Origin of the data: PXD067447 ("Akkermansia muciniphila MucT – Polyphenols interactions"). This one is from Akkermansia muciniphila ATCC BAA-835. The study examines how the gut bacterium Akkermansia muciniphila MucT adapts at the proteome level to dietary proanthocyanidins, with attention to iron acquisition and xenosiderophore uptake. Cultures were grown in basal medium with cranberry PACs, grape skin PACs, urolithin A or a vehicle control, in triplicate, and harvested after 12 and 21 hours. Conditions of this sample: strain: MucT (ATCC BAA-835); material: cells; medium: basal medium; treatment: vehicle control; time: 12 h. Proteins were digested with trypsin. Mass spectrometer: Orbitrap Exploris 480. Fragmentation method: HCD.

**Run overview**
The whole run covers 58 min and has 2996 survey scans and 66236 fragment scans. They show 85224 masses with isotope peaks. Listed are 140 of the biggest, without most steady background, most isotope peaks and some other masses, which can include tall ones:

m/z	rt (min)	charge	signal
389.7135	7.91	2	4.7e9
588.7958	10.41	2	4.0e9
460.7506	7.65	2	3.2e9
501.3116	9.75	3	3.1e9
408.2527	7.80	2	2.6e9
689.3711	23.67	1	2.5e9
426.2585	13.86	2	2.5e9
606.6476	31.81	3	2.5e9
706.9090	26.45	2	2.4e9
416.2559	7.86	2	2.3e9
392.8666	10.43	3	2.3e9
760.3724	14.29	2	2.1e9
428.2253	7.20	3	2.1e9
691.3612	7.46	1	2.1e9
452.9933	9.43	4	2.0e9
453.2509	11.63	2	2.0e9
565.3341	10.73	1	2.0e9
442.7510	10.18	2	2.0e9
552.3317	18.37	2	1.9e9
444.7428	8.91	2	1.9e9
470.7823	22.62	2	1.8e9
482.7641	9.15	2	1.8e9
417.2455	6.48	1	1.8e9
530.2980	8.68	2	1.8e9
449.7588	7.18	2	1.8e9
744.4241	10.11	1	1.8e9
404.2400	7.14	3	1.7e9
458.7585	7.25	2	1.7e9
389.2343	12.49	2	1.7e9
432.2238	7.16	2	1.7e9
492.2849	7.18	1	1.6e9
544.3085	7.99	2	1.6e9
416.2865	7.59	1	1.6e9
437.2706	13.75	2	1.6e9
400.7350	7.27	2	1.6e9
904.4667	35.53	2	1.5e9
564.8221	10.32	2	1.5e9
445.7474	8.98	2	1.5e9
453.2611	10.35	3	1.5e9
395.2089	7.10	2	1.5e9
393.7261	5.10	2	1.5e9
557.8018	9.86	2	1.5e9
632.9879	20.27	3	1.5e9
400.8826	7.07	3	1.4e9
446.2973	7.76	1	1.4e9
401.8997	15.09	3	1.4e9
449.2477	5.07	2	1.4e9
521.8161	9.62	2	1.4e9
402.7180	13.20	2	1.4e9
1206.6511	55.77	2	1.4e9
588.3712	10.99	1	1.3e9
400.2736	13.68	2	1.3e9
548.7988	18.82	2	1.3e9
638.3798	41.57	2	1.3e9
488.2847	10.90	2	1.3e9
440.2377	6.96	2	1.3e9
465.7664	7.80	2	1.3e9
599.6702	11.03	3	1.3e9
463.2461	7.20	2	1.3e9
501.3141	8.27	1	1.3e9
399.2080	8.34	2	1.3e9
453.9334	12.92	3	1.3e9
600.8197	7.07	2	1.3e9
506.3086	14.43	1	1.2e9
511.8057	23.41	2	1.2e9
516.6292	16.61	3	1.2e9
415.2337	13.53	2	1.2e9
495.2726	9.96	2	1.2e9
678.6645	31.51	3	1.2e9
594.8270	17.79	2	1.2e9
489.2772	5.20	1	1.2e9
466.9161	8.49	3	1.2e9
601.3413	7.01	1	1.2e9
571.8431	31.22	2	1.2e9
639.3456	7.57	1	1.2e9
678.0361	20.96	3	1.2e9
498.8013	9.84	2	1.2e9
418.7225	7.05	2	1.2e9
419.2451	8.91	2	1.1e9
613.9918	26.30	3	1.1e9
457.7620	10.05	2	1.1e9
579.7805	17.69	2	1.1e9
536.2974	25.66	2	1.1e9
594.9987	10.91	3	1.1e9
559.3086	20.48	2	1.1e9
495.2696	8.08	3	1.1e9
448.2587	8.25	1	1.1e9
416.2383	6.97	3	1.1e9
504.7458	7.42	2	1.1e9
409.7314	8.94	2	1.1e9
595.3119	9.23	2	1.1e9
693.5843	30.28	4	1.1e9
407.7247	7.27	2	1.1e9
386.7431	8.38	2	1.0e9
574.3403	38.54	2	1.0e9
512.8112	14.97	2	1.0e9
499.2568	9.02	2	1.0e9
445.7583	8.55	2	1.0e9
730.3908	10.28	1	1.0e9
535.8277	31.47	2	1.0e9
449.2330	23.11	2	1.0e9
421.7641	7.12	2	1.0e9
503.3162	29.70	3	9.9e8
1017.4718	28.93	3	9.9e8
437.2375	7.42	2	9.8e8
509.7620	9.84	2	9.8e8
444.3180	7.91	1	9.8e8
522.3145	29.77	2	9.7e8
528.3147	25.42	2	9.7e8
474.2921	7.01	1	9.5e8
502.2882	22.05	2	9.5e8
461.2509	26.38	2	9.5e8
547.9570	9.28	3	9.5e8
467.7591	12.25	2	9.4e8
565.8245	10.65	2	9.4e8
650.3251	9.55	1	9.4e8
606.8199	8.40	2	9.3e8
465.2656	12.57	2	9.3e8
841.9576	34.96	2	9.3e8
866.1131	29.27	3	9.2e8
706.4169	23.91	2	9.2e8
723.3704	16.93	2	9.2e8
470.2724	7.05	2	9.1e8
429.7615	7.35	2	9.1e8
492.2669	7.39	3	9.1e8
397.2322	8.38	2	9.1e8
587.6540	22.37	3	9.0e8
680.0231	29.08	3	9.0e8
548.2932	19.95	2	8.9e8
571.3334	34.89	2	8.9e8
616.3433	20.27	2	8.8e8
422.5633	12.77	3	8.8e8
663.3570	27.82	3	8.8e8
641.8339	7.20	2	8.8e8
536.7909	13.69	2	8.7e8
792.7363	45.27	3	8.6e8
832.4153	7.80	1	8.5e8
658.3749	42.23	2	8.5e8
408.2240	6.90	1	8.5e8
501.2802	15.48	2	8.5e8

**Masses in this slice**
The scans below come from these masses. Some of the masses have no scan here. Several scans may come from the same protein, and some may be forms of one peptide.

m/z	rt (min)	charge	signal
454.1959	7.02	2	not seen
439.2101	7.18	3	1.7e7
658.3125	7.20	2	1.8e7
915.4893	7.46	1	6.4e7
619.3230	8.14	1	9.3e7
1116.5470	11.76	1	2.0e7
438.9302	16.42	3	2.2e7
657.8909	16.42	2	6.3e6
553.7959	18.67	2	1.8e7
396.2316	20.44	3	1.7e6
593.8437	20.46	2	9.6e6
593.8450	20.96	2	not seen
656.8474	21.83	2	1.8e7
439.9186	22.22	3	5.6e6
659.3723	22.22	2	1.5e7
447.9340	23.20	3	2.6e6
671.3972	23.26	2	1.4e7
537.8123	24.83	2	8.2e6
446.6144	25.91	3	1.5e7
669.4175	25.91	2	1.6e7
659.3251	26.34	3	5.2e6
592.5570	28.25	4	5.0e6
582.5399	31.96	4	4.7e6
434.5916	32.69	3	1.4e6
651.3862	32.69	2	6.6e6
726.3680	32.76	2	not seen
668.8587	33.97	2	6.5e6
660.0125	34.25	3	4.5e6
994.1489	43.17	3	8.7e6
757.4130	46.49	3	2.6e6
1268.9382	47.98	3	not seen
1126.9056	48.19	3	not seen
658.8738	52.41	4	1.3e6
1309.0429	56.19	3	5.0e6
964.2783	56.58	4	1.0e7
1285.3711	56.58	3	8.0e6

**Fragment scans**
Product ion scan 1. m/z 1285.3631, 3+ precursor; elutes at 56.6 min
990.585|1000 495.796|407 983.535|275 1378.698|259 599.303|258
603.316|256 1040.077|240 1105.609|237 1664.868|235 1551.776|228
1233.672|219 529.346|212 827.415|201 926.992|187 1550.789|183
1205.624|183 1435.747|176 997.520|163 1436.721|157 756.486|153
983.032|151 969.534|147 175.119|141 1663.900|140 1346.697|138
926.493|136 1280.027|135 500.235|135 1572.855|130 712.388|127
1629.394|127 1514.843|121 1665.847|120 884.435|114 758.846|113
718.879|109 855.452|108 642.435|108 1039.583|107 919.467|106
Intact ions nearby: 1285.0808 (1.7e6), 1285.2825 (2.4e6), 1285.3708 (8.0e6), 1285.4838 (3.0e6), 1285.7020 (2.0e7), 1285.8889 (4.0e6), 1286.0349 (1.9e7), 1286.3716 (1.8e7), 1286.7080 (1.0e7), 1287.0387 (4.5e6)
Best candidate: ALGEEVLDGILDKSSNPLLLILDCVQDPHNLGAILR
Confidence: 99%
Close rivals: none close
From: RNA methyltransferase, TrmH family, group 3 (Amuc_1080, B2UR21)
Peak assignments: {"175.119": "y1", "495.796": "y9 2+", "500.235": "b5", "529.346": "y5", "599.303": "b6", "642.435": "y6", "712.388": "b7", "827.415": "b8", "884.435": "b9", "926.493": "b18 2+", "926.992": "b18 2+ M+1", "983.032": "b19 2+", "983.535": "b19 2+ M+1", "990.585": "y9", "997.520": "b10", "1039.583": "b20 2+", "1040.077": "b20 2+ M+1", "1105.609": "y10", "1233.672": "y11", "1435.747": "y13", "1550.789": "y14"}

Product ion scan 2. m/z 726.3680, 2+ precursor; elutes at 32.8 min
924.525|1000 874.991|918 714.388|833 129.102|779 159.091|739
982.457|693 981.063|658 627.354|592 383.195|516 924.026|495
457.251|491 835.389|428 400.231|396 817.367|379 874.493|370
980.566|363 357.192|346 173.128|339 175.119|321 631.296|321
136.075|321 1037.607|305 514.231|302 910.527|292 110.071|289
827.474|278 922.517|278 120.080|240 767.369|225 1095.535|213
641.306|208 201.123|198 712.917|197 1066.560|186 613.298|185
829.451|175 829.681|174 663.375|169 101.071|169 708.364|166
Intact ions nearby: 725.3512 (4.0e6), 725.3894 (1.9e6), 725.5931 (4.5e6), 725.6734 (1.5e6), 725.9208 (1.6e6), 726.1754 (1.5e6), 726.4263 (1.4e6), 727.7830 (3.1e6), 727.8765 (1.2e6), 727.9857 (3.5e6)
Best candidate: GIWIFGTSDKGDR
Confidence: 90%
Close rivals: none close
From: RNA methyltransferase, TrmH family, group 3 (Amuc_1080, B2UR21)
Peak assignments: {"120.080": "F immonium", "159.091": "W immonium", "175.119": "y1", "357.192": "b3", "457.251": "y4-H2O", "835.389": "y8", "982.457": "y9", "1095.535": "y10"}

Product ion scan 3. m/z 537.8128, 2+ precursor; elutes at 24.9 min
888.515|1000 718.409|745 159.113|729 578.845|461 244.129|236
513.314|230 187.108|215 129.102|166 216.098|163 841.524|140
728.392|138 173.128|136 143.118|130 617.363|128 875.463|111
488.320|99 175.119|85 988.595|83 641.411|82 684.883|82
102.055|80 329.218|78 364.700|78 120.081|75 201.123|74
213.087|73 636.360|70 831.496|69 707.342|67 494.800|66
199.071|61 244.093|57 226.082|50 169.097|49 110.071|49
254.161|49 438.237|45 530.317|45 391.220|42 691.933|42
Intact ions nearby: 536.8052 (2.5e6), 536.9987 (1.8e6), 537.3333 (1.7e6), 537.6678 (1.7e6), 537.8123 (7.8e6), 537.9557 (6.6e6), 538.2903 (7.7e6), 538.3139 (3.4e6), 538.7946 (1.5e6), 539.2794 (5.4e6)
Best candidate: SVGITETVLR
Confidence: 99%
Close rivals: none close
From: RNA methyltransferase, TrmH family, group 3 (Amuc_1080, B2UR21)
Peak assignments: {"102.055": "E immonium", "159.113": "a2", "169.097": "b2-H2O", "173.128": "TV-CO internal", "175.119": "y1", "187.108": "b2", "201.123": "TV internal", "244.129": "b3", "488.320": "y4", "617.363": "y5", "718.409": "y6", "831.496": "y7", "888.515": "y8"}
Probable co-eluting peptide: NEPDPAFSLKPVAAR/3 at m/z 537.96, with b2 244.093, y5 513.314, y6 641.411, y8 841.524, y9 988.595

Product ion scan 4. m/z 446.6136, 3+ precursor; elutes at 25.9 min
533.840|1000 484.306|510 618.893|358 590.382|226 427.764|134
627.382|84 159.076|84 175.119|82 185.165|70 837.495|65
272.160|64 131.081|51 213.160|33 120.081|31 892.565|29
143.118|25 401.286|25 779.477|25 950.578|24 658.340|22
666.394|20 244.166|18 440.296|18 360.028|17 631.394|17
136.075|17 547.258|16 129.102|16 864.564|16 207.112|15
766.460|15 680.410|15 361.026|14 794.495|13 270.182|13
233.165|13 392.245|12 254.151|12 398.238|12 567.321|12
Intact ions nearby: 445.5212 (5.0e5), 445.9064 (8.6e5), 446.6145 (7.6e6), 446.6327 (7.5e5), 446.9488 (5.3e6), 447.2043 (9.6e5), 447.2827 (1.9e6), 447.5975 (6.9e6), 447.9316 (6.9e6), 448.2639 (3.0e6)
Best candidate: TGIVIARPEIIR
Confidence: 99%
Close rivals: none close
From: Aminotransferase class I and II (Amuc_1487, B2UL36)
Peak assignments: {"131.081": "a2", "159.076": "b2", "175.119": "y1", "185.165": "IV-CO internal", "213.160": "IV internal", "244.166": "a3", "254.151": "b3-H2O", "270.182": "GIV internal", "272.160": "b3", "392.245": "y6 2+", "401.286": "y3", "427.764": "y7 2+", "440.296": "VIAR internal", "533.840": "y9 2+", "590.382": "y10 2+", "618.893": "y11 2+", "627.382": "y5", "766.460": "y6-NH3", "837.495": "y7-NH3", "950.578": "y8-NH3"}

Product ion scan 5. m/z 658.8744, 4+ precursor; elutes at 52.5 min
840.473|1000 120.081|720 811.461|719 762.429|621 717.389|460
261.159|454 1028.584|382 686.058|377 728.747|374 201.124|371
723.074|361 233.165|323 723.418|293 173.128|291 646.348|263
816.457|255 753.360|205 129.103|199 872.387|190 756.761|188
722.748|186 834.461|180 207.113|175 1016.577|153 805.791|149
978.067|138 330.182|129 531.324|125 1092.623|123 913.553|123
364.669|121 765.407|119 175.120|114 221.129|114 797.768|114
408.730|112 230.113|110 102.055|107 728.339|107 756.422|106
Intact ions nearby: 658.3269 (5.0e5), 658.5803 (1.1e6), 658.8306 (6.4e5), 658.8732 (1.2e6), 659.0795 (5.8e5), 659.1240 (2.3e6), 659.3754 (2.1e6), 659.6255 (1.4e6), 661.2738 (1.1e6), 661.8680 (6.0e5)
Best candidate: ISFTQTEELLRKGLSIVADEVRK
Confidence: 99%
Close rivals: none close
From: Aminotransferase class I and II (Amuc_1487, B2UL36)
Peak assignments: {"102.055": "E immonium", "120.081": "F immonium", "129.103": "y1-H2O", "173.128": "a2", "201.124": "b2", "230.113": "TQ internal", "330.182": "b3-H2O", "408.730": "y7 2+", "531.324": "y4", "646.348": "y5", "686.058": "y18 3+", "717.389": "y6", "728.747": "y19 3+", "762.429": "y20 3+", "811.461": "y21 3+", "816.457": "y7", "840.473": "y22 3+", "913.553": "y16 2+", "978.067": "y17 2+", "1016.577": "y9", "1028.584": "y18 2+", "1092.623": "y19 2+"}

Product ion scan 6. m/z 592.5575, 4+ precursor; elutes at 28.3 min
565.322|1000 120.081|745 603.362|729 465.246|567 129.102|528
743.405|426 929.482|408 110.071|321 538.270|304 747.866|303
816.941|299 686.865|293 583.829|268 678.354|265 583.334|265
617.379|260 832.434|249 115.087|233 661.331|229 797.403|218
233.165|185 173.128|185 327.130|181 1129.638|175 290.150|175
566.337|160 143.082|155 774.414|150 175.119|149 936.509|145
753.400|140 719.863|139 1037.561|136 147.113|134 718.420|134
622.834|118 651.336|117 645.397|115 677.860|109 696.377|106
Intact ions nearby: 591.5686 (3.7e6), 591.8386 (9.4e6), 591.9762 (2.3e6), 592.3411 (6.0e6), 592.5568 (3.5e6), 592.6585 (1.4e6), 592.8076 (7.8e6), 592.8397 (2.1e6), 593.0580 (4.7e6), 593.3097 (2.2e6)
Best candidate: NGKFDVLVGHYAHPGGDPAFIR
Confidence: 90%
Close rivals: none close
From: Aminotransferase class I and II (Amuc_1487, B2UL36)
Peak assignments: {"110.071": "H immonium", "120.081": "F immonium", "175.119": "y1", "327.130": "PGGD internal", "465.246": "y9 2+", "603.362": "y5", "651.336": "b12 2+", "661.331": "b6", "719.863": "b13 2+", "747.866": "y14 2+", "774.414": "b7", "797.403": "y15 2+", "832.434": "y8", "929.482": "y9"}

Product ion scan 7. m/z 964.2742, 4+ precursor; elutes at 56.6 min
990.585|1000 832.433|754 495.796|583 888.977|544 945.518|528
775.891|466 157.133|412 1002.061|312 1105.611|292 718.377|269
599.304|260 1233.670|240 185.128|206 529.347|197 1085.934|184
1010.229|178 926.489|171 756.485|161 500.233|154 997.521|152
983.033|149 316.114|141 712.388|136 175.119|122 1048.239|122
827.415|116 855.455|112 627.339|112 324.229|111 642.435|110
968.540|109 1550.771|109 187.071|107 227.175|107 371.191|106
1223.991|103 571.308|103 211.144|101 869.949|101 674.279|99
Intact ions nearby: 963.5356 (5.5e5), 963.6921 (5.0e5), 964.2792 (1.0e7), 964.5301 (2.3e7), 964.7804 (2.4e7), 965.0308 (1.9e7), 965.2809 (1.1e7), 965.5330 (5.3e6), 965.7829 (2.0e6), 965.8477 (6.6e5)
Same neutral mass as scan 1, at another charge and at about the same time. The peaks in common include that scan's y1, y5, y6, y9, y9 2+, y10, y11 and y14.
Best candidate: ALGEEVLDGILDKSSNPLLLILDCVQDPHNLGAILR
Confidence: 99%
Close rivals: none close
From: RNA methyltransferase, TrmH family, group 3 (Amuc_1080, B2UR21)
Peak assignments: {"157.133": "a2", "175.119": "y1", "185.128": "b2", "187.071": "GE internal", "211.144": "PL internal", "227.175": "IL internal", "316.114": "GEE internal", "324.229": "PLL internal", "371.191": "b4", "495.796": "y9 2+", "500.233": "b5", "529.347": "y5", "571.308": "a6", "599.304": "b6", "642.435": "y6", "712.388": "b7", "718.377": "y13 2+", "775.891": "y14 2+", "827.415": "b8", "832.433": "y15 2+", "869.949": "b17 2+", "888.977": "y16 2+", "926.489": "b18 2+", "945.518": "y17 2+", "983.033": "b19 2+", "990.585": "y9", "997.521": "b10", "1002.061": "y18 2+", "1048.239": "y29 3+", "1085.934": "y30 3+", "1105.611": "y10", "1223.991": "y34 3+", "1233.670": "y11", "1550.771": "y14"}

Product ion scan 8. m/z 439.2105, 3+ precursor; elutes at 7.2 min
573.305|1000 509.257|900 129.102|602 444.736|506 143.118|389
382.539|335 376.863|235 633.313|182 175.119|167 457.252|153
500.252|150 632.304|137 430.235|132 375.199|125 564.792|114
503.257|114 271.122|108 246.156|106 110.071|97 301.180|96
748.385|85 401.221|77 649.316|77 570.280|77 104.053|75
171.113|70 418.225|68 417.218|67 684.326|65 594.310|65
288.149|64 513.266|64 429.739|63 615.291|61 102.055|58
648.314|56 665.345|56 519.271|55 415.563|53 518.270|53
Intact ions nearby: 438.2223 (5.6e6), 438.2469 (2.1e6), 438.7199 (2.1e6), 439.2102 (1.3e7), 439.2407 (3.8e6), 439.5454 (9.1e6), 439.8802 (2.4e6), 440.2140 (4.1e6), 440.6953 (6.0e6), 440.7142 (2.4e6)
Best candidate: MRPQGNEQEAR
Confidence: 99%
Close rivals: none close
From: RNA methyltransferase, TrmH family, group 3 (Amuc_1080, B2UR21)
Peak assignments: {"102.055": "E immonium", "104.053": "M immonium", "175.119": "y1", "246.156": "y2", "271.122": "b2-NH3", "288.149": "b2", "375.199": "y3", "503.257": "y4", "513.266": "b4", "570.280": "b5", "632.304": "y5", "684.326": "b6"}

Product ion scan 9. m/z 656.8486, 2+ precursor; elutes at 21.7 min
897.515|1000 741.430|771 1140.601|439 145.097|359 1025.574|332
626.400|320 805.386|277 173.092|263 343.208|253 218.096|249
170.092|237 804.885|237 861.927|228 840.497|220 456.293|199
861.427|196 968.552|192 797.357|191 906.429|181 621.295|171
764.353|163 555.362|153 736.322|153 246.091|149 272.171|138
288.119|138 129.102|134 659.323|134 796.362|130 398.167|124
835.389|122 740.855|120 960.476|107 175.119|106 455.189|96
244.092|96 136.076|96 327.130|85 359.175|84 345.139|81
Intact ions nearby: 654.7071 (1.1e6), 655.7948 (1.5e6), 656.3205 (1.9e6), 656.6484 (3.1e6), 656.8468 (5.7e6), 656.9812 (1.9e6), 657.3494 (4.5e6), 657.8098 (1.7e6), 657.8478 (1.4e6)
Best candidate: TADGAGVDAVIAPR
Confidence: 99%
Close rivals: none close
From: RNA methyltransferase, TrmH family, group 3 (Amuc_1080, B2UR21)
Peak assignments: {"145.097": "a2", "173.092": "b2", "175.119": "y1", "244.092": "ADG internal", "272.171": "y2", "288.119": "b3", "327.130": "b4-H2O", "343.208": "y3", "345.139": "b4", "398.167": "b5-H2O", "455.189": "b6-H2O", "456.293": "y4", "555.362": "y5", "626.400": "y6", "741.430": "y7", "840.497": "y8", "897.515": "y9", "968.552": "y10", "1025.574": "y11", "1140.601": "y12"}
Probable co-eluting peptide: NMLGAYGPEKAVDGNTSSR/3 at m/z 656.31, with b2 246.091, b3 359.175, y6 621.295, y7 736.322, y8 835.389, y9 906.429

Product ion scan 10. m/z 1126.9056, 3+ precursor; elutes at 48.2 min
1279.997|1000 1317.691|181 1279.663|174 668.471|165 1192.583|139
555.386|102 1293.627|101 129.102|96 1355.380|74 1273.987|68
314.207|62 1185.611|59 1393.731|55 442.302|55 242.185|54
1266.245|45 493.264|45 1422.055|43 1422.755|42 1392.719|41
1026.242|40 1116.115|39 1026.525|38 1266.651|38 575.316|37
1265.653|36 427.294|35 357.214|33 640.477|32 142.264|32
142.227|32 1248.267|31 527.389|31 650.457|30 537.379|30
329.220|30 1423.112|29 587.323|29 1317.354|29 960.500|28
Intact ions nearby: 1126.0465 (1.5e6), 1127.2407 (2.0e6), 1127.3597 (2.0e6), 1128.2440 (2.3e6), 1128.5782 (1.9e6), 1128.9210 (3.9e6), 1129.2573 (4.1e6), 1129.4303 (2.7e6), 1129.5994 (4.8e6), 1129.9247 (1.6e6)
Best candidate: AVVSMVTTSSLCPNNLGQALVTPYLEDGTLER
Confidence: 60%
Close rivals: another sequence or form (40%)
From: Aminotransferase class I and II (Amuc_1487, B2UL36), if the peptide is right
Peak assignments: {"242.185": "a3", "329.220": "a4", "357.214": "b4", "575.316": "y5", "587.323": "b6", "1192.583": "y10", "1293.627": "y11"}

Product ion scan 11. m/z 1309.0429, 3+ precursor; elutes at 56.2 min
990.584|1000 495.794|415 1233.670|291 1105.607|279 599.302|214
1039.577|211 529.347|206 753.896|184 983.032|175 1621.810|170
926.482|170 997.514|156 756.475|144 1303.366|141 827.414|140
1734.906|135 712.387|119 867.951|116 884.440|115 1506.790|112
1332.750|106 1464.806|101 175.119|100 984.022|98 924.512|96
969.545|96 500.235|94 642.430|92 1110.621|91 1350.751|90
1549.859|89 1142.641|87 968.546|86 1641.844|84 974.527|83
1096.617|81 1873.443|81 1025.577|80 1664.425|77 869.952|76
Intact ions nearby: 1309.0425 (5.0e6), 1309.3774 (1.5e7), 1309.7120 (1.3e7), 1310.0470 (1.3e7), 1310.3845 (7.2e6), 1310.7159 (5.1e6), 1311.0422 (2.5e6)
Relative to scan 7, the neutral mass is about 71.04 Da heavier. Recurring here: scan 7's b19 2+, y1, y5, y6, y9, y9 2+, y10 and y11. Shifted by that mass, divided by the ion's charge: that scan's y13 2+ to 753.896, y14 to 1621.810, y15 2+ to 867.951.
Best candidate: ALGEEVLDGILDKSSNPLLLILDC(+71.04)VQDPHNLGAILR
Confidence: 90%
Close rivals: none close
From: RNA methyltransferase, TrmH family, group 3 (Amuc_1080, B2UR21)
Peak assignments: {"175.119": "y1", "495.794": "y9 2+", "500.235": "b5", "529.347": "y5", "599.302": "b6", "642.430": "y6", "712.387": "b7", "753.896": "y13 2+", "756.475": "y7", "827.414": "b8", "867.951": "y15 2+", "869.952": "b17 2+", "884.440": "b9", "926.482": "b18 2+", "974.527": "b19-NH3 2+", "983.032": "b19 2+", "990.584": "y9", "997.514": "b10", "1039.577": "b20 2+", "1105.607": "y10", "1110.621": "b11", "1142.641": "y20 2+", "1233.670": "y11", "1303.366": "precursor-NH3 3+", "1332.750": "y12", "1350.751": "y24 2+", "1464.806": "y26 2+", "1506.790": "y13", "1549.859": "y28 2+", "1621.810": "y14", "1641.844": "b16", "1734.906": "y15"}

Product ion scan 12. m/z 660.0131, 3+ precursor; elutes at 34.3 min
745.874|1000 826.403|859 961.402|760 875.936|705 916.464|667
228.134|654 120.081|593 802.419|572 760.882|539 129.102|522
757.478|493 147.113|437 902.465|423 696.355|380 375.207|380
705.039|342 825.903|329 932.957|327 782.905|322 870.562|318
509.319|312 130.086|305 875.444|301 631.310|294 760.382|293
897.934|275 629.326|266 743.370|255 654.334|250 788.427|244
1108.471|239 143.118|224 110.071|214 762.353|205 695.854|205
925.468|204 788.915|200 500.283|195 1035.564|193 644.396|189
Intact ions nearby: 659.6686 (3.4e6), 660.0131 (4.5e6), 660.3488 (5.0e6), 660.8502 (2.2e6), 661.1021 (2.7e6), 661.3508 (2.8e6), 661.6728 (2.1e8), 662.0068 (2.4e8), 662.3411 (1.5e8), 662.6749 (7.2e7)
Best candidate: RLTEENCDFLLRIPMK
Confidence: 99%
Close rivals: none close
From: RNA methyltransferase, TrmH family, group 3 (Amuc_1080, B2UR21)
Peak assignments: {"120.081": "F immonium", "129.102": "y1-H2O", "130.086": "y1-NH3", "147.113": "y1", "375.207": "y3", "500.283": "b4", "509.319": "y8 2+", "629.326": "b5", "644.396": "y5", "654.334": "precursor-NH3 3+", "743.370": "b6", "745.874": "b12 2+", "757.478": "y6", "802.419": "b13 2+", "870.562": "y7", "902.465": "y15-H2O 2+", "916.464": "b15 2+", "961.402": "b8", "1108.471": "b9"}

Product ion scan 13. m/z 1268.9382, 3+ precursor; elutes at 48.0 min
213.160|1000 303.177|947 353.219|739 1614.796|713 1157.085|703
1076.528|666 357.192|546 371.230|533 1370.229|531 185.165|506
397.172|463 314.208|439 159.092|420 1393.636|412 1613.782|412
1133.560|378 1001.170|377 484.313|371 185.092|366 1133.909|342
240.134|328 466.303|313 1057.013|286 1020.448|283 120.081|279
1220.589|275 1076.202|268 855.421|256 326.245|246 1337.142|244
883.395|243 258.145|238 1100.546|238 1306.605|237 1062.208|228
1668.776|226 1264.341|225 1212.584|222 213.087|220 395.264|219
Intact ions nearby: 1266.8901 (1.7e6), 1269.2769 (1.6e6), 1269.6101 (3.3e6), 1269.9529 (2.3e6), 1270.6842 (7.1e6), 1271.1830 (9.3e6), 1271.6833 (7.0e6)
Best candidate: GIWIFGTSDKGDRGLYETDFTGPAALVMGAEGEGMR
Confidence: 60%
Close rivals: another sequence or form (40%)
From: RNA methyltransferase, TrmH family, group 3 (Amuc_1080, B2UR21), if the peptide is right
Peak assignments: {"120.081": "F immonium", "159.092": "W immonium", "357.192": "b3", "1220.589": "y12"}

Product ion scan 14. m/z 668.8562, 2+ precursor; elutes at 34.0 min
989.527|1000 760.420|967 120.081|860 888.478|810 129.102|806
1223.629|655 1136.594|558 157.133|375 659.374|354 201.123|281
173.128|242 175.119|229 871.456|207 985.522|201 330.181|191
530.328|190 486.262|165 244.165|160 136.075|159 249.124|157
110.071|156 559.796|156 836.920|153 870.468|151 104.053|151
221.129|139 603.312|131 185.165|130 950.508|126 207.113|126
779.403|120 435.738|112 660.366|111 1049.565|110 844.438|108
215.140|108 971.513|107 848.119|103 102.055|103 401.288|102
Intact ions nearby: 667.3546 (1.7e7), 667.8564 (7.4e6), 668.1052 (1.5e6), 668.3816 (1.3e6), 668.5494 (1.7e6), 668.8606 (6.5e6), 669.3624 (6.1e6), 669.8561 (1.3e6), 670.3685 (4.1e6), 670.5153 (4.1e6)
Best candidate: ISFTQTEELLR
Confidence: 90%
Close rivals: none close
From: Aminotransferase class I and II (Amuc_1487, B2UL36)
Peak assignments: {"102.055": "E immonium", "120.081": "F immonium", "173.128": "a2", "175.119": "y1", "201.123": "b2", "221.129": "FT-CO internal", "249.124": "FT internal", "330.181": "b3-H2O", "401.288": "y3", "435.738": "y7-H2O 2+", "486.262": "y8-H2O 2+", "530.328": "y4", "559.796": "y9-H2O 2+", "603.312": "y10-H2O 2+", "659.374": "y5", "760.420": "y6", "870.468": "y7-H2O", "871.456": "y7-NH3", "888.478": "y7", "971.513": "y8-H2O", "989.527": "y8", "1136.594": "y9", "1223.629": "y10"}

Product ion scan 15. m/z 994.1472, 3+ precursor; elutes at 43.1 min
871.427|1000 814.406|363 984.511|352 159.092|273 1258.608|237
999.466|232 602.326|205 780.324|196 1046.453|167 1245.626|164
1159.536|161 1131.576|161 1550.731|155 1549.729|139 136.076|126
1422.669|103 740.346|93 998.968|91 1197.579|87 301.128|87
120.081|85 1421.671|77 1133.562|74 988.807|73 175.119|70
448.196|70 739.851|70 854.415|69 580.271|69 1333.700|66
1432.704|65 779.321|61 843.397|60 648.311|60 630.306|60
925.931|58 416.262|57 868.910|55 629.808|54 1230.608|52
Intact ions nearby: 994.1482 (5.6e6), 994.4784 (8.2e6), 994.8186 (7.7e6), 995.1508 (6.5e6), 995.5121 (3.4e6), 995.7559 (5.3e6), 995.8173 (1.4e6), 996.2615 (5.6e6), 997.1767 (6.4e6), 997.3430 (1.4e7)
Best candidate: AFADSRPDADIVYGAWNFIGPDGEIQR
Confidence: 99%
Close rivals: none close
From: Glycosyl transferase family 2 (Amuc_1581, B2ULL4)
Peak assignments: {"120.081": "F immonium", "136.076": "Y immonium", "159.092": "W immonium", "175.119": "y1", "301.128": "WN internal", "416.262": "y3", "448.196": "WNF internal", "580.271": "b11 2+", "602.326": "y5", "629.808": "b12 2+", "630.306": "b12 2+ M+1", "648.311": "b6", "739.851": "b14 2+", "740.346": "b14 2+ M+1", "814.406": "y7", "871.427": "y8", "984.511": "y9", "998.968": "b18 2+", "1046.453": "b10", "1131.576": "y10", "1159.536": "b11", "1230.608": "a12", "1245.626": "y11", "1258.608": "b12", "1421.671": "b13", "1422.669": "b13 M+1", "1549.729": "b15", "1550.731": "b15 M+1"}

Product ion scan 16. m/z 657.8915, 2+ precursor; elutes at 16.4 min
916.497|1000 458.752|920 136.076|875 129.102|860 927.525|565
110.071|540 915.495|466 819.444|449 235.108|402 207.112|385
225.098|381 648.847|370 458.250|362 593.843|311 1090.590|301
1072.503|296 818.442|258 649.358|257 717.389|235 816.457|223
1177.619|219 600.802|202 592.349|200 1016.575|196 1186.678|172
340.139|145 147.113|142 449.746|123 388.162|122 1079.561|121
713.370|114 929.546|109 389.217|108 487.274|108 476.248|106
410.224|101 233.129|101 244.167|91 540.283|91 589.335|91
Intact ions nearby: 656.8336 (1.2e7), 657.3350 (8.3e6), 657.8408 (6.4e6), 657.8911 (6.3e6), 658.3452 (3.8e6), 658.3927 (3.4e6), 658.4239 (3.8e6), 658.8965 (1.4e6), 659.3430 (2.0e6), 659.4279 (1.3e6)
Compared with scan 5, this peptide measures about 1317.70 Da lighter. Shared peaks include that scan's y6, y7 and y9.
Best candidate: KGLSIVADEVRK
Confidence: 90%
Close rivals: none close
From: Aminotransferase class I and II (Amuc_1487, B2UL36)
Peak assignments: {"129.102": "y1-H2O", "147.113": "y1", "593.843": "y11 2+", "717.389": "y6", "816.457": "y7", "929.546": "y8", "1016.575": "y9", "1186.678": "y11"}

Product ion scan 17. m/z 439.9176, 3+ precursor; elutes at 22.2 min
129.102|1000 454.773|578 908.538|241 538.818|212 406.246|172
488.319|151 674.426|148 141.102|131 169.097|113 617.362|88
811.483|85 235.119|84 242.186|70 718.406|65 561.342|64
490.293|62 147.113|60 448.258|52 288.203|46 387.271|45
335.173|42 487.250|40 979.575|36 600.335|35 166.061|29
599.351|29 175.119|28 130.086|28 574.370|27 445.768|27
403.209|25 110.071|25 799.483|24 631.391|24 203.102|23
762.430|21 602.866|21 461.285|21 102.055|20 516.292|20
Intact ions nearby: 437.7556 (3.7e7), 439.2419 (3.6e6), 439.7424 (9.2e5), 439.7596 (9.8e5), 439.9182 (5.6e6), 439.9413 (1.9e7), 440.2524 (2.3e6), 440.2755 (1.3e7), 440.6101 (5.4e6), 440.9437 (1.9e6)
Compared with scan 3, this peptide measures about 243.12 Da heavier. The peaks in common include that scan's y1, y4, y5 and y6. Moved by the same mass: scan 3's b3 to 487.250 (b5 here).
Best candidate: DKSVGITETVLR
Confidence: 90%
Close rivals: none close
From: RNA methyltransferase, TrmH family, group 3 (Amuc_1080, B2UR21)
Peak assignments: {"102.055": "E immonium", "175.119": "y1", "288.203": "y2", "387.271": "y3", "487.250": "b5", "488.319": "y4", "599.351": "y5-H2O", "600.335": "b6", "617.362": "y5", "718.406": "y6"}
Probable co-eluting peptide: LKPAPHLLLGMK/3 at m/z 439.94, with y1 147.113, b2 242.186, y3 335.173, y4 448.258, y5 561.342, y6 674.426, y7 811.483, y8 908.538, y9 979.575

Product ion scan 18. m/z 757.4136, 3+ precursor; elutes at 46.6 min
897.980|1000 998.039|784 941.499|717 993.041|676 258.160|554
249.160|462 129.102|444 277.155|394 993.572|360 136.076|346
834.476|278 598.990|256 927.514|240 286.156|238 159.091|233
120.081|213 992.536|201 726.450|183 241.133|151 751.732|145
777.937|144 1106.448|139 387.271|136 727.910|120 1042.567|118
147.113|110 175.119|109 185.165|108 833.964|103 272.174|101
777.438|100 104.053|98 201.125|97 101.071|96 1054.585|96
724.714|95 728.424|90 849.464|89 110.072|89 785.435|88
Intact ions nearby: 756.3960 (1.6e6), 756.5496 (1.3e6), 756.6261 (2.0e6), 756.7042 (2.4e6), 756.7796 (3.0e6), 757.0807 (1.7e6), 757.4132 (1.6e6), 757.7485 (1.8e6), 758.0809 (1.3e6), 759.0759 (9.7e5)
Best candidate: WVMWLNTDDRLLPGALAAVK with an M+1 precursor
Confidence: 65%
Close rivals: WVMWLN(+0.98)TDDRLLPGALAAVK (25%); another sequence or form (10%)
From: Glycosyl transferase family 2 (Amuc_1581, B2ULL4)
Peak assignments under the best match: {"104.053": "M immonium", "129.102": "y1-H2O", "147.113": "y1", "159.091": "W immonium", "258.160": "a2", "286.156": "b2", "726.450": "y8", "777.438": "y15 2+", "777.937": "y15 2+ M+1", "833.964": "y16 2+", "941.499": "b16 2+", "992.536": "y18 2+", "993.041": "y18 2+ M+1"}

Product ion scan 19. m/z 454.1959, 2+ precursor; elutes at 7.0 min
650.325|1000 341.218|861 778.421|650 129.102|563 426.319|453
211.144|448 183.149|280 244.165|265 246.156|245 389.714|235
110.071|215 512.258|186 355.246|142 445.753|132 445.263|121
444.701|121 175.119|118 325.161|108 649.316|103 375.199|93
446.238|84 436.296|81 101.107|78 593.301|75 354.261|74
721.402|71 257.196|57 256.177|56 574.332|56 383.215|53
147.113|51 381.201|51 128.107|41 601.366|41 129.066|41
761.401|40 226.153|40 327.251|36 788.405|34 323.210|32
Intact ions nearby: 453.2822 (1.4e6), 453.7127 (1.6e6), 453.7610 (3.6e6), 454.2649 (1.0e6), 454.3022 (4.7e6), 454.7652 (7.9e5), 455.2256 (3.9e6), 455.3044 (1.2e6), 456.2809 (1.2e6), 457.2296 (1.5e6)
Best candidate: none found

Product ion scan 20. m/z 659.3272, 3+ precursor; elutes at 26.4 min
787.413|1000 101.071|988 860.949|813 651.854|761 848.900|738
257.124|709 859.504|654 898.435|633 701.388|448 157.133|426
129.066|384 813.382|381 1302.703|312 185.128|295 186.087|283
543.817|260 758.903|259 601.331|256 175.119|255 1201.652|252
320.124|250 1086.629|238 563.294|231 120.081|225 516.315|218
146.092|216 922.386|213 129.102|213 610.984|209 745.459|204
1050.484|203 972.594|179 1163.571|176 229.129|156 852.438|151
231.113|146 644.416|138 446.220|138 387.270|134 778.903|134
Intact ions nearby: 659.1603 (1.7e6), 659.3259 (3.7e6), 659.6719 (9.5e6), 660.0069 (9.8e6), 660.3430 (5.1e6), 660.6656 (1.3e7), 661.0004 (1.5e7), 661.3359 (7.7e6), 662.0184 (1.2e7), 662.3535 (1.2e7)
Best candidate: unknown

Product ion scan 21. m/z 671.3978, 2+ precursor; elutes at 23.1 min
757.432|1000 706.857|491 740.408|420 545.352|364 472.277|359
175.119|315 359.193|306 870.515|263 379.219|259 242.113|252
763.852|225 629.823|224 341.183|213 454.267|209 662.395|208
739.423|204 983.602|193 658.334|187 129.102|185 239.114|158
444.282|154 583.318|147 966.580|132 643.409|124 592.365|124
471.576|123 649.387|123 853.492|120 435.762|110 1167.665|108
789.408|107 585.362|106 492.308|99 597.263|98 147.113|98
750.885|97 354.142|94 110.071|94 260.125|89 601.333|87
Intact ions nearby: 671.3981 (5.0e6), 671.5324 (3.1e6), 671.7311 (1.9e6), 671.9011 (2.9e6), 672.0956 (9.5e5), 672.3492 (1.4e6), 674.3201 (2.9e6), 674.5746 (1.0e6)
Best candidate: ASTVLIPDTIRR
Confidence: 99%
Close rivals: none close
From: Endonuclease/exonuclease/phosphatase domain-containing protein (Amuc_1226, B2URG6)
Peak assignments: {"175.119": "y1", "242.113": "b3-H2O", "260.125": "b3", "341.183": "b4-H2O", "359.193": "b4", "379.219": "y6 2+", "435.762": "y7 2+", "444.282": "a5", "454.267": "b5-H2O", "472.277": "b5", "492.308": "y8 2+", "545.352": "y4", "583.318": "PDTIR internal", "585.362": "b6", "592.365": "y10 2+", "662.395": "precursor-H2O 2+", "739.423": "y6-H2O", "740.408": "y6-NH3", "757.432": "y6", "853.492": "y7-NH3", "870.515": "y7", "966.580": "y8-NH3", "983.602": "y8", "1167.665": "b11"}

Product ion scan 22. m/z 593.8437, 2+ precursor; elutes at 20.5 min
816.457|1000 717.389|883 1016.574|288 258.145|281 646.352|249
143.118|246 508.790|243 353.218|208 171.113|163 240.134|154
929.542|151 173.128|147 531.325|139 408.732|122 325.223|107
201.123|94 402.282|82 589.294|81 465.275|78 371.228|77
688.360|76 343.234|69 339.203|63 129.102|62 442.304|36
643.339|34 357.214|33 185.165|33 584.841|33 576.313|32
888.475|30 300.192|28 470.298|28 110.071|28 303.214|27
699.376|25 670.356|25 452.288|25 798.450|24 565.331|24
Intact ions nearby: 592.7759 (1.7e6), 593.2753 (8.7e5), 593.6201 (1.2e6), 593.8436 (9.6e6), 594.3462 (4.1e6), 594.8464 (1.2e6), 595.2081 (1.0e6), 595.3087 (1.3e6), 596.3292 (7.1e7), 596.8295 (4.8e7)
Against scan 16, this peptide measures about 128.10 Da lighter. Shared peaks include scan 16's y6, y7, y8 and y9.
Best candidate: GLSIVADEVRK
Confidence: 99%
Close rivals: none close
From: Aminotransferase class I and II (Amuc_1487, B2UL36)
Peak assignments: {"129.102": "y1-H2O", "143.118": "a2", "171.113": "b2", "173.128": "LS-CO internal", "201.123": "LS internal", "240.134": "b3-H2O", "258.145": "b3", "300.192": "SIV internal", "303.214": "y2", "343.234": "a4", "353.218": "b4-H2O", "371.228": "b4", "402.282": "y3", "408.732": "y7 2+", "442.304": "a5", "452.288": "b5-H2O", "465.275": "y8 2+", "470.298": "b5", "508.790": "y9 2+", "531.325": "y4", "565.331": "y10 2+", "584.841": "precursor-H2O 2+", "646.352": "y5", "699.376": "y6-H2O", "717.389": "y6", "798.450": "y7-H2O", "816.457": "y7", "929.542": "y8", "1016.574": "y9"}

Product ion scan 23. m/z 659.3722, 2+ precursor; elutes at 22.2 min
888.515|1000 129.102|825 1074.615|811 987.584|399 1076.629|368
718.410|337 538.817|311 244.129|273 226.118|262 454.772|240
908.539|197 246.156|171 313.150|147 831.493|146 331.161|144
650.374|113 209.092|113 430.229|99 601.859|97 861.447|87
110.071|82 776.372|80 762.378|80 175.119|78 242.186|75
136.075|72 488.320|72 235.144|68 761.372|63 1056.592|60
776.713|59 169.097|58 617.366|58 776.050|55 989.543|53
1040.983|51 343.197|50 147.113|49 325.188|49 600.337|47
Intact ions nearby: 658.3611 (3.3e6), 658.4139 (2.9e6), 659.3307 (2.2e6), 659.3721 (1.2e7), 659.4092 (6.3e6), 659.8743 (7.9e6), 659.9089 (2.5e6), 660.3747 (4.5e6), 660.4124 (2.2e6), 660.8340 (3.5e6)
Same neutral mass as scan 17, at another charge and at about the same time. Recurring here: scan 17's b6, y1, y4, y5 and y6.
Best candidate: DKSVGITETVLR
Confidence: 99%
Close rivals: none close
From: RNA methyltransferase, TrmH family, group 3 (Amuc_1080, B2UR21)
Peak assignments: {"175.119": "y1", "226.118": "b2-H2O", "244.129": "b2", "313.150": "b3-H2O", "331.161": "b3", "430.229": "b4", "488.320": "y4", "600.337": "b6", "601.859": "y11 2+", "617.366": "y5", "718.410": "y6", "831.493": "y7", "888.515": "y8", "987.584": "y9", "1074.615": "y10"}

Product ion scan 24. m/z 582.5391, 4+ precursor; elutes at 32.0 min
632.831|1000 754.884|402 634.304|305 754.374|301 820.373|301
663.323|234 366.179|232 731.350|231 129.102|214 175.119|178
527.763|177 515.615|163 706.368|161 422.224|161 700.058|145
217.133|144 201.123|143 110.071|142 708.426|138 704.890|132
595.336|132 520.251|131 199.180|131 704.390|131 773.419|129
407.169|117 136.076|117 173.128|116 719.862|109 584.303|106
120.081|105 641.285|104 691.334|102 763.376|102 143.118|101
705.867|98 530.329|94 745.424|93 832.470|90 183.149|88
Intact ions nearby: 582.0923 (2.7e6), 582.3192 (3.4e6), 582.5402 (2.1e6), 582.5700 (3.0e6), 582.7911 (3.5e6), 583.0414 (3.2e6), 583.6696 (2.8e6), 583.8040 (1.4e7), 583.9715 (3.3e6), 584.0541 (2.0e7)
Best candidate: LLADFRWHGDNLSAPNIECR
Confidence: 90%
Close rivals: none close
From: Glycosyl transferase family 2 (Amuc_1581, B2ULL4)
Peak assignments: {"110.071": "H immonium", "120.081": "F immonium", "175.119": "y1", "199.180": "a2", "366.179": "y6 2+", "407.169": "y3", "520.251": "y4", "634.304": "y5", "663.323": "b11 2+", "719.862": "b12 2+", "731.350": "y6", "754.374": "b13-H2O 2+", "763.376": "b13 2+"}

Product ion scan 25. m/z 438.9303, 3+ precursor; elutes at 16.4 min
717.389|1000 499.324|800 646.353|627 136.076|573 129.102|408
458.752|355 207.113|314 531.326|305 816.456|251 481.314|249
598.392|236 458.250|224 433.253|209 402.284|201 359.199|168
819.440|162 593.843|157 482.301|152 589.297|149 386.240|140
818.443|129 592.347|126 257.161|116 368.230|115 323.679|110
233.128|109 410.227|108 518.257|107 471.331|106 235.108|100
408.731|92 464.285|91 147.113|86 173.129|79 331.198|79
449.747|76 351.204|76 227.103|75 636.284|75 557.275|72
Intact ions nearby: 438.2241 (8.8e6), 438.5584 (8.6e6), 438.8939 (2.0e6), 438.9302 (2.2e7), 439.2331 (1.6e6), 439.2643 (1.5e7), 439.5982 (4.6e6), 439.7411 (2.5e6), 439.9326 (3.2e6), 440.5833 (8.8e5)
The same neutral mass as scan 16, at another charge and at about the same time. The peaks in common include scan 16's y1, y6, y7 and y11 2+.
Best candidate: KGLSIVADEVRK
Confidence: 99%
Close rivals: none close
From: Aminotransferase class I and II (Amuc_1487, B2UL36)
Peak assignments: {"129.102": "y1-H2O", "147.113": "y1", "257.161": "y4-H2O 2+", "323.679": "y5 2+", "359.199": "y6 2+", "368.230": "b4-H2O", "386.240": "b4", "402.284": "y3", "408.731": "y7 2+", "433.253": "precursor-NH3 3+", "471.331": "a5", "481.314": "b5-H2O", "482.301": "b5-NH3", "499.324": "b5", "531.326": "y4", "593.843": "y11 2+", "598.392": "b6", "646.353": "y5", "717.389": "y6", "816.456": "y7"}

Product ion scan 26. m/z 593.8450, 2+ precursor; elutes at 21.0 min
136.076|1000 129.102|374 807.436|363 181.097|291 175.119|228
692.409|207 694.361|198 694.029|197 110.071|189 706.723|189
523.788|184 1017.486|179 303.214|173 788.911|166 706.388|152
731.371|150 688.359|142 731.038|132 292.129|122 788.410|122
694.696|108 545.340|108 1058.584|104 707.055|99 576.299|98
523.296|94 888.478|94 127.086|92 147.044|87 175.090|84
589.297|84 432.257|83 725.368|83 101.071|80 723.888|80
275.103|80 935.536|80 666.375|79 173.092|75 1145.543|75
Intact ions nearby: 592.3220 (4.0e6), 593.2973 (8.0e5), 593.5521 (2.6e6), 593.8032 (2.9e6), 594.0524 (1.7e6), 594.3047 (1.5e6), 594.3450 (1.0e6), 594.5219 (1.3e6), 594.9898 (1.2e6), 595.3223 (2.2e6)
Compared with scan 16, this peptide measures about 128.09 Da lighter. Shifted by that mass: that scan's y6 to 589.297 (y5 here), y7 to 688.359 (y6 here), y9 to 888.478 (y8 here), y11 to 1058.584 (y10 here).
Best candidate: KGLSIVADEVR
Confidence: 90%
Close rivals: none close
From: Aminotransferase class I and II (Amuc_1487, B2UL36)
Peak assignments: {"175.119": "y1", "589.297": "y5", "688.359": "y6", "888.478": "y8", "1058.584": "y10"}
Probable co-eluting peptide: YQTALTRTEEDQKDFLEKR/4 at m/z 593.55, with b2 292.129, y2 303.214, y3 432.257, y4 545.340, y5 692.409, y6 807.436, y7 935.536

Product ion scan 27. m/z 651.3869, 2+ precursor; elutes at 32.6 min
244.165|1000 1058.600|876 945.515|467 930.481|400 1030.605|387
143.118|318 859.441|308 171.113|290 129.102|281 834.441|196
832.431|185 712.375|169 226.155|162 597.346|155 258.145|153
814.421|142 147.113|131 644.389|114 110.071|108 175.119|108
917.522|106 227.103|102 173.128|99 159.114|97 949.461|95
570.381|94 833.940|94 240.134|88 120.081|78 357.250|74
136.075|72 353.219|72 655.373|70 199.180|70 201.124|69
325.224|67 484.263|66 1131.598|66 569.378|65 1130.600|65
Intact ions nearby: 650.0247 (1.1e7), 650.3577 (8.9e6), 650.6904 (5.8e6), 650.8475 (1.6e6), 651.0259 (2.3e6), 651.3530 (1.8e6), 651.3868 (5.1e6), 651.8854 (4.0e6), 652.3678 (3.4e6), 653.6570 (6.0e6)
Best candidate: GRAEFALSLLPK
Confidence: 90%
Close rivals: none close
From: Aminotransferase class I and II (Amuc_1487, B2UL36)
Peak assignments: {"120.081": "F immonium", "129.102": "y1-H2O", "147.113": "y1", "226.155": "y2-H2O", "244.165": "y2", "357.250": "y3", "814.421": "b8-H2O", "832.431": "b8", "917.522": "a9", "945.515": "b9", "1030.605": "a10", "1058.600": "b10"}
Probable co-eluting peptide: GLSIAFDLATHR/2 at m/z 650.86, with b2 171.113, y1 175.119, b3 258.145, y4 484.263, y5 597.346, y6 712.375, y7 859.441, y8 930.481, y10 1130.600

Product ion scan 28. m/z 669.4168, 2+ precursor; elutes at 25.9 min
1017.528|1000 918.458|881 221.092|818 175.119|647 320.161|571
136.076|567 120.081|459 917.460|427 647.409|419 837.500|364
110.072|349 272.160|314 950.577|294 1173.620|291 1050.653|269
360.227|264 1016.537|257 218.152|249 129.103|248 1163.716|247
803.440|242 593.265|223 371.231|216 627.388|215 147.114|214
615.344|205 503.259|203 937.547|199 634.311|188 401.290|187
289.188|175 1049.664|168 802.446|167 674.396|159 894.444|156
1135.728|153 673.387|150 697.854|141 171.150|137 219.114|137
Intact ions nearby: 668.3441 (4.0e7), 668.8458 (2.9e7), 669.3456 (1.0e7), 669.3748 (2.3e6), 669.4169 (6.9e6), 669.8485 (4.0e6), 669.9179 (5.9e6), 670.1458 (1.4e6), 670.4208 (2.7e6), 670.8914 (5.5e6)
The same neutral mass as scan 4, at another charge and at about the same time. The peaks in common include that scan's b3, y1, y3 and y5.
Best candidate: TGIVIARPEIIR
Confidence: 90%
Close rivals: none close
From: Aminotransferase class I and II (Amuc_1487, B2UL36)
Peak assignments: {"175.119": "y1", "272.160": "b3", "371.231": "b4", "401.290": "y3", "627.388": "y5", "837.500": "y7-NH3", "937.547": "b9", "950.577": "y8-NH3", "1049.664": "y9-NH3", "1135.728": "a11", "1163.716": "b11"}
Probable co-eluting peptide: YGVVDEEALAAAK/2 at m/z 668.34, with y1 147.114, y2 218.152, b2 221.092, y3 289.188, b3 320.161, y4 360.227, y7 673.387, y9 917.460

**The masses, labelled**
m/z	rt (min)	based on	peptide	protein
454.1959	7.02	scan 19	not assigned	-
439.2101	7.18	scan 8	MRPQGNEQEAR	RNA methyltransferase, TrmH family, group 3 (B2UR21)
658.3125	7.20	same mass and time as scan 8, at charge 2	MRPQGNEQEAR	RNA methyltransferase, TrmH family, group 3 (B2UR21)
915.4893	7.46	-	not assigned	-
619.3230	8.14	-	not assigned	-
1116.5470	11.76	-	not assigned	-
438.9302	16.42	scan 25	KGLSIVADEVRK	Aminotransferase class I and II (B2UL36)
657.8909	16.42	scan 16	KGLSIVADEVRK	Aminotransferase class I and II (B2UL36)
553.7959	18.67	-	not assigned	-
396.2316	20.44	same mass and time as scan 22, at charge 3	GLSIVADEVRK	Aminotransferase class I and II (B2UL36)
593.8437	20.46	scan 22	GLSIVADEVRK	Aminotransferase class I and II (B2UL36)
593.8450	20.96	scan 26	KGLSIVADEVR	Aminotransferase class I and II (B2UL36)
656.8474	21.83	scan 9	TADGAGVDAVIAPR	RNA methyltransferase, TrmH family, group 3 (B2UR21)
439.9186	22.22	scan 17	DKSVGITETVLR	RNA methyltransferase, TrmH family, group 3 (B2UR21)
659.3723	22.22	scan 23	DKSVGITETVLR	RNA methyltransferase, TrmH family, group 3 (B2UR21)
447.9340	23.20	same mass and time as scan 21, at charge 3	ASTVLIPDTIRR	Endonuclease/exonuclease/phosphatase domain-containing protein (B2URG6)
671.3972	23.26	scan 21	ASTVLIPDTIRR	Endonuclease/exonuclease/phosphatase domain-containing protein (B2URG6)
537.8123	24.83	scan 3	SVGITETVLR	RNA methyltransferase, TrmH family, group 3 (B2UR21)
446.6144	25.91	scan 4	TGIVIARPEIIR	Aminotransferase class I and II (B2UL36)
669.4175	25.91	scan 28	TGIVIARPEIIR	Aminotransferase class I and II (B2UL36)
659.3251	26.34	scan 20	not assigned	-
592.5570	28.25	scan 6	NGKFDVLVGHYAHPGGDPAFIR	Aminotransferase class I and II (B2UL36)
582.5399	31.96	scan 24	LLADFRWHGDNLSAPNIECR	Glycosyl transferase family 2 (B2ULL4)
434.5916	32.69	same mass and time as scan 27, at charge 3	GRAEFALSLLPK	Aminotransferase class I and II (B2UL36)
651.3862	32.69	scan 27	GRAEFALSLLPK	Aminotransferase class I and II (B2UL36)
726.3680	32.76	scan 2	GIWIFGTSDKGDR	RNA methyltransferase, TrmH family, group 3 (B2UR21)
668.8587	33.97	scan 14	ISFTQTEELLR	Aminotransferase class I and II (B2UL36)
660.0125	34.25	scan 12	RLTEENCDFLLRIPMK	RNA methyltransferase, TrmH family, group 3 (B2UR21)
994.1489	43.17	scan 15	AFADSRPDADIVYGAWNFIGPDGEIQR	Glycosyl transferase family 2 (B2ULL4)
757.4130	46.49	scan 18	WVMWLNTDDRLLPGALAAVK with an M+1 precursor (uncertain)	Glycosyl transferase family 2 (B2ULL4)
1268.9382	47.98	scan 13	GIWIFGTSDKGDRGLYETDFTGPAALVMGAEGEGMR (uncertain)	RNA methyltransferase, TrmH family, group 3 (B2UR21), if the peptide is right
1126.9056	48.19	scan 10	AVVSMVTTSSLCPNNLGQALVTPYLEDGTLER (uncertain)	Aminotransferase class I and II (B2UL36), if the peptide is right
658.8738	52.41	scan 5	ISFTQTEELLRKGLSIVADEVRK	Aminotransferase class I and II (B2UL36)
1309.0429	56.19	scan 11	ALGEEVLDGILDKSSNPLLLILDC(+71.04)VQDPHNLGAILR	RNA methyltransferase, TrmH family, group 3 (B2UR21)
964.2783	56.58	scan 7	ALGEEVLDGILDKSSNPLLLILDCVQDPHNLGAILR	RNA methyltransferase, TrmH family, group 3 (B2UR21)
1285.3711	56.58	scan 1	ALGEEVLDGILDKSSNPLLLILDCVQDPHNLGAILR	RNA methyltransferase, TrmH family, group 3 (B2UR21)

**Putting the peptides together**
- Scans 1, 2, 3, 7, 8, 9, 11, 12, 17 and 23: 7 peptides of RNA methyltransferase, TrmH family, group 3 (Amuc_1080, B2UR21). These scans cover residues 3-13, 29-90, 118-130 and 154-169 of its 193 residues. Scan 13 may belong here too.
- Scans 4, 5, 6, 14, 16, 22, 25, 26, 27 and 28: 8 peptides of Aminotransferase class I and II (Amuc_1487, B2UL36). These scans cover residues 63-84, 261-272, 316-327 and 397-419 of its 424 residues. Scan 10 may belong here too.
- Scans 15, 18 and 24: 3 peptides of Glycosyl transferase family 2 (Amuc_1581, B2ULL4). These scans cover residues 83-129 and 196-215 of its 273 residues.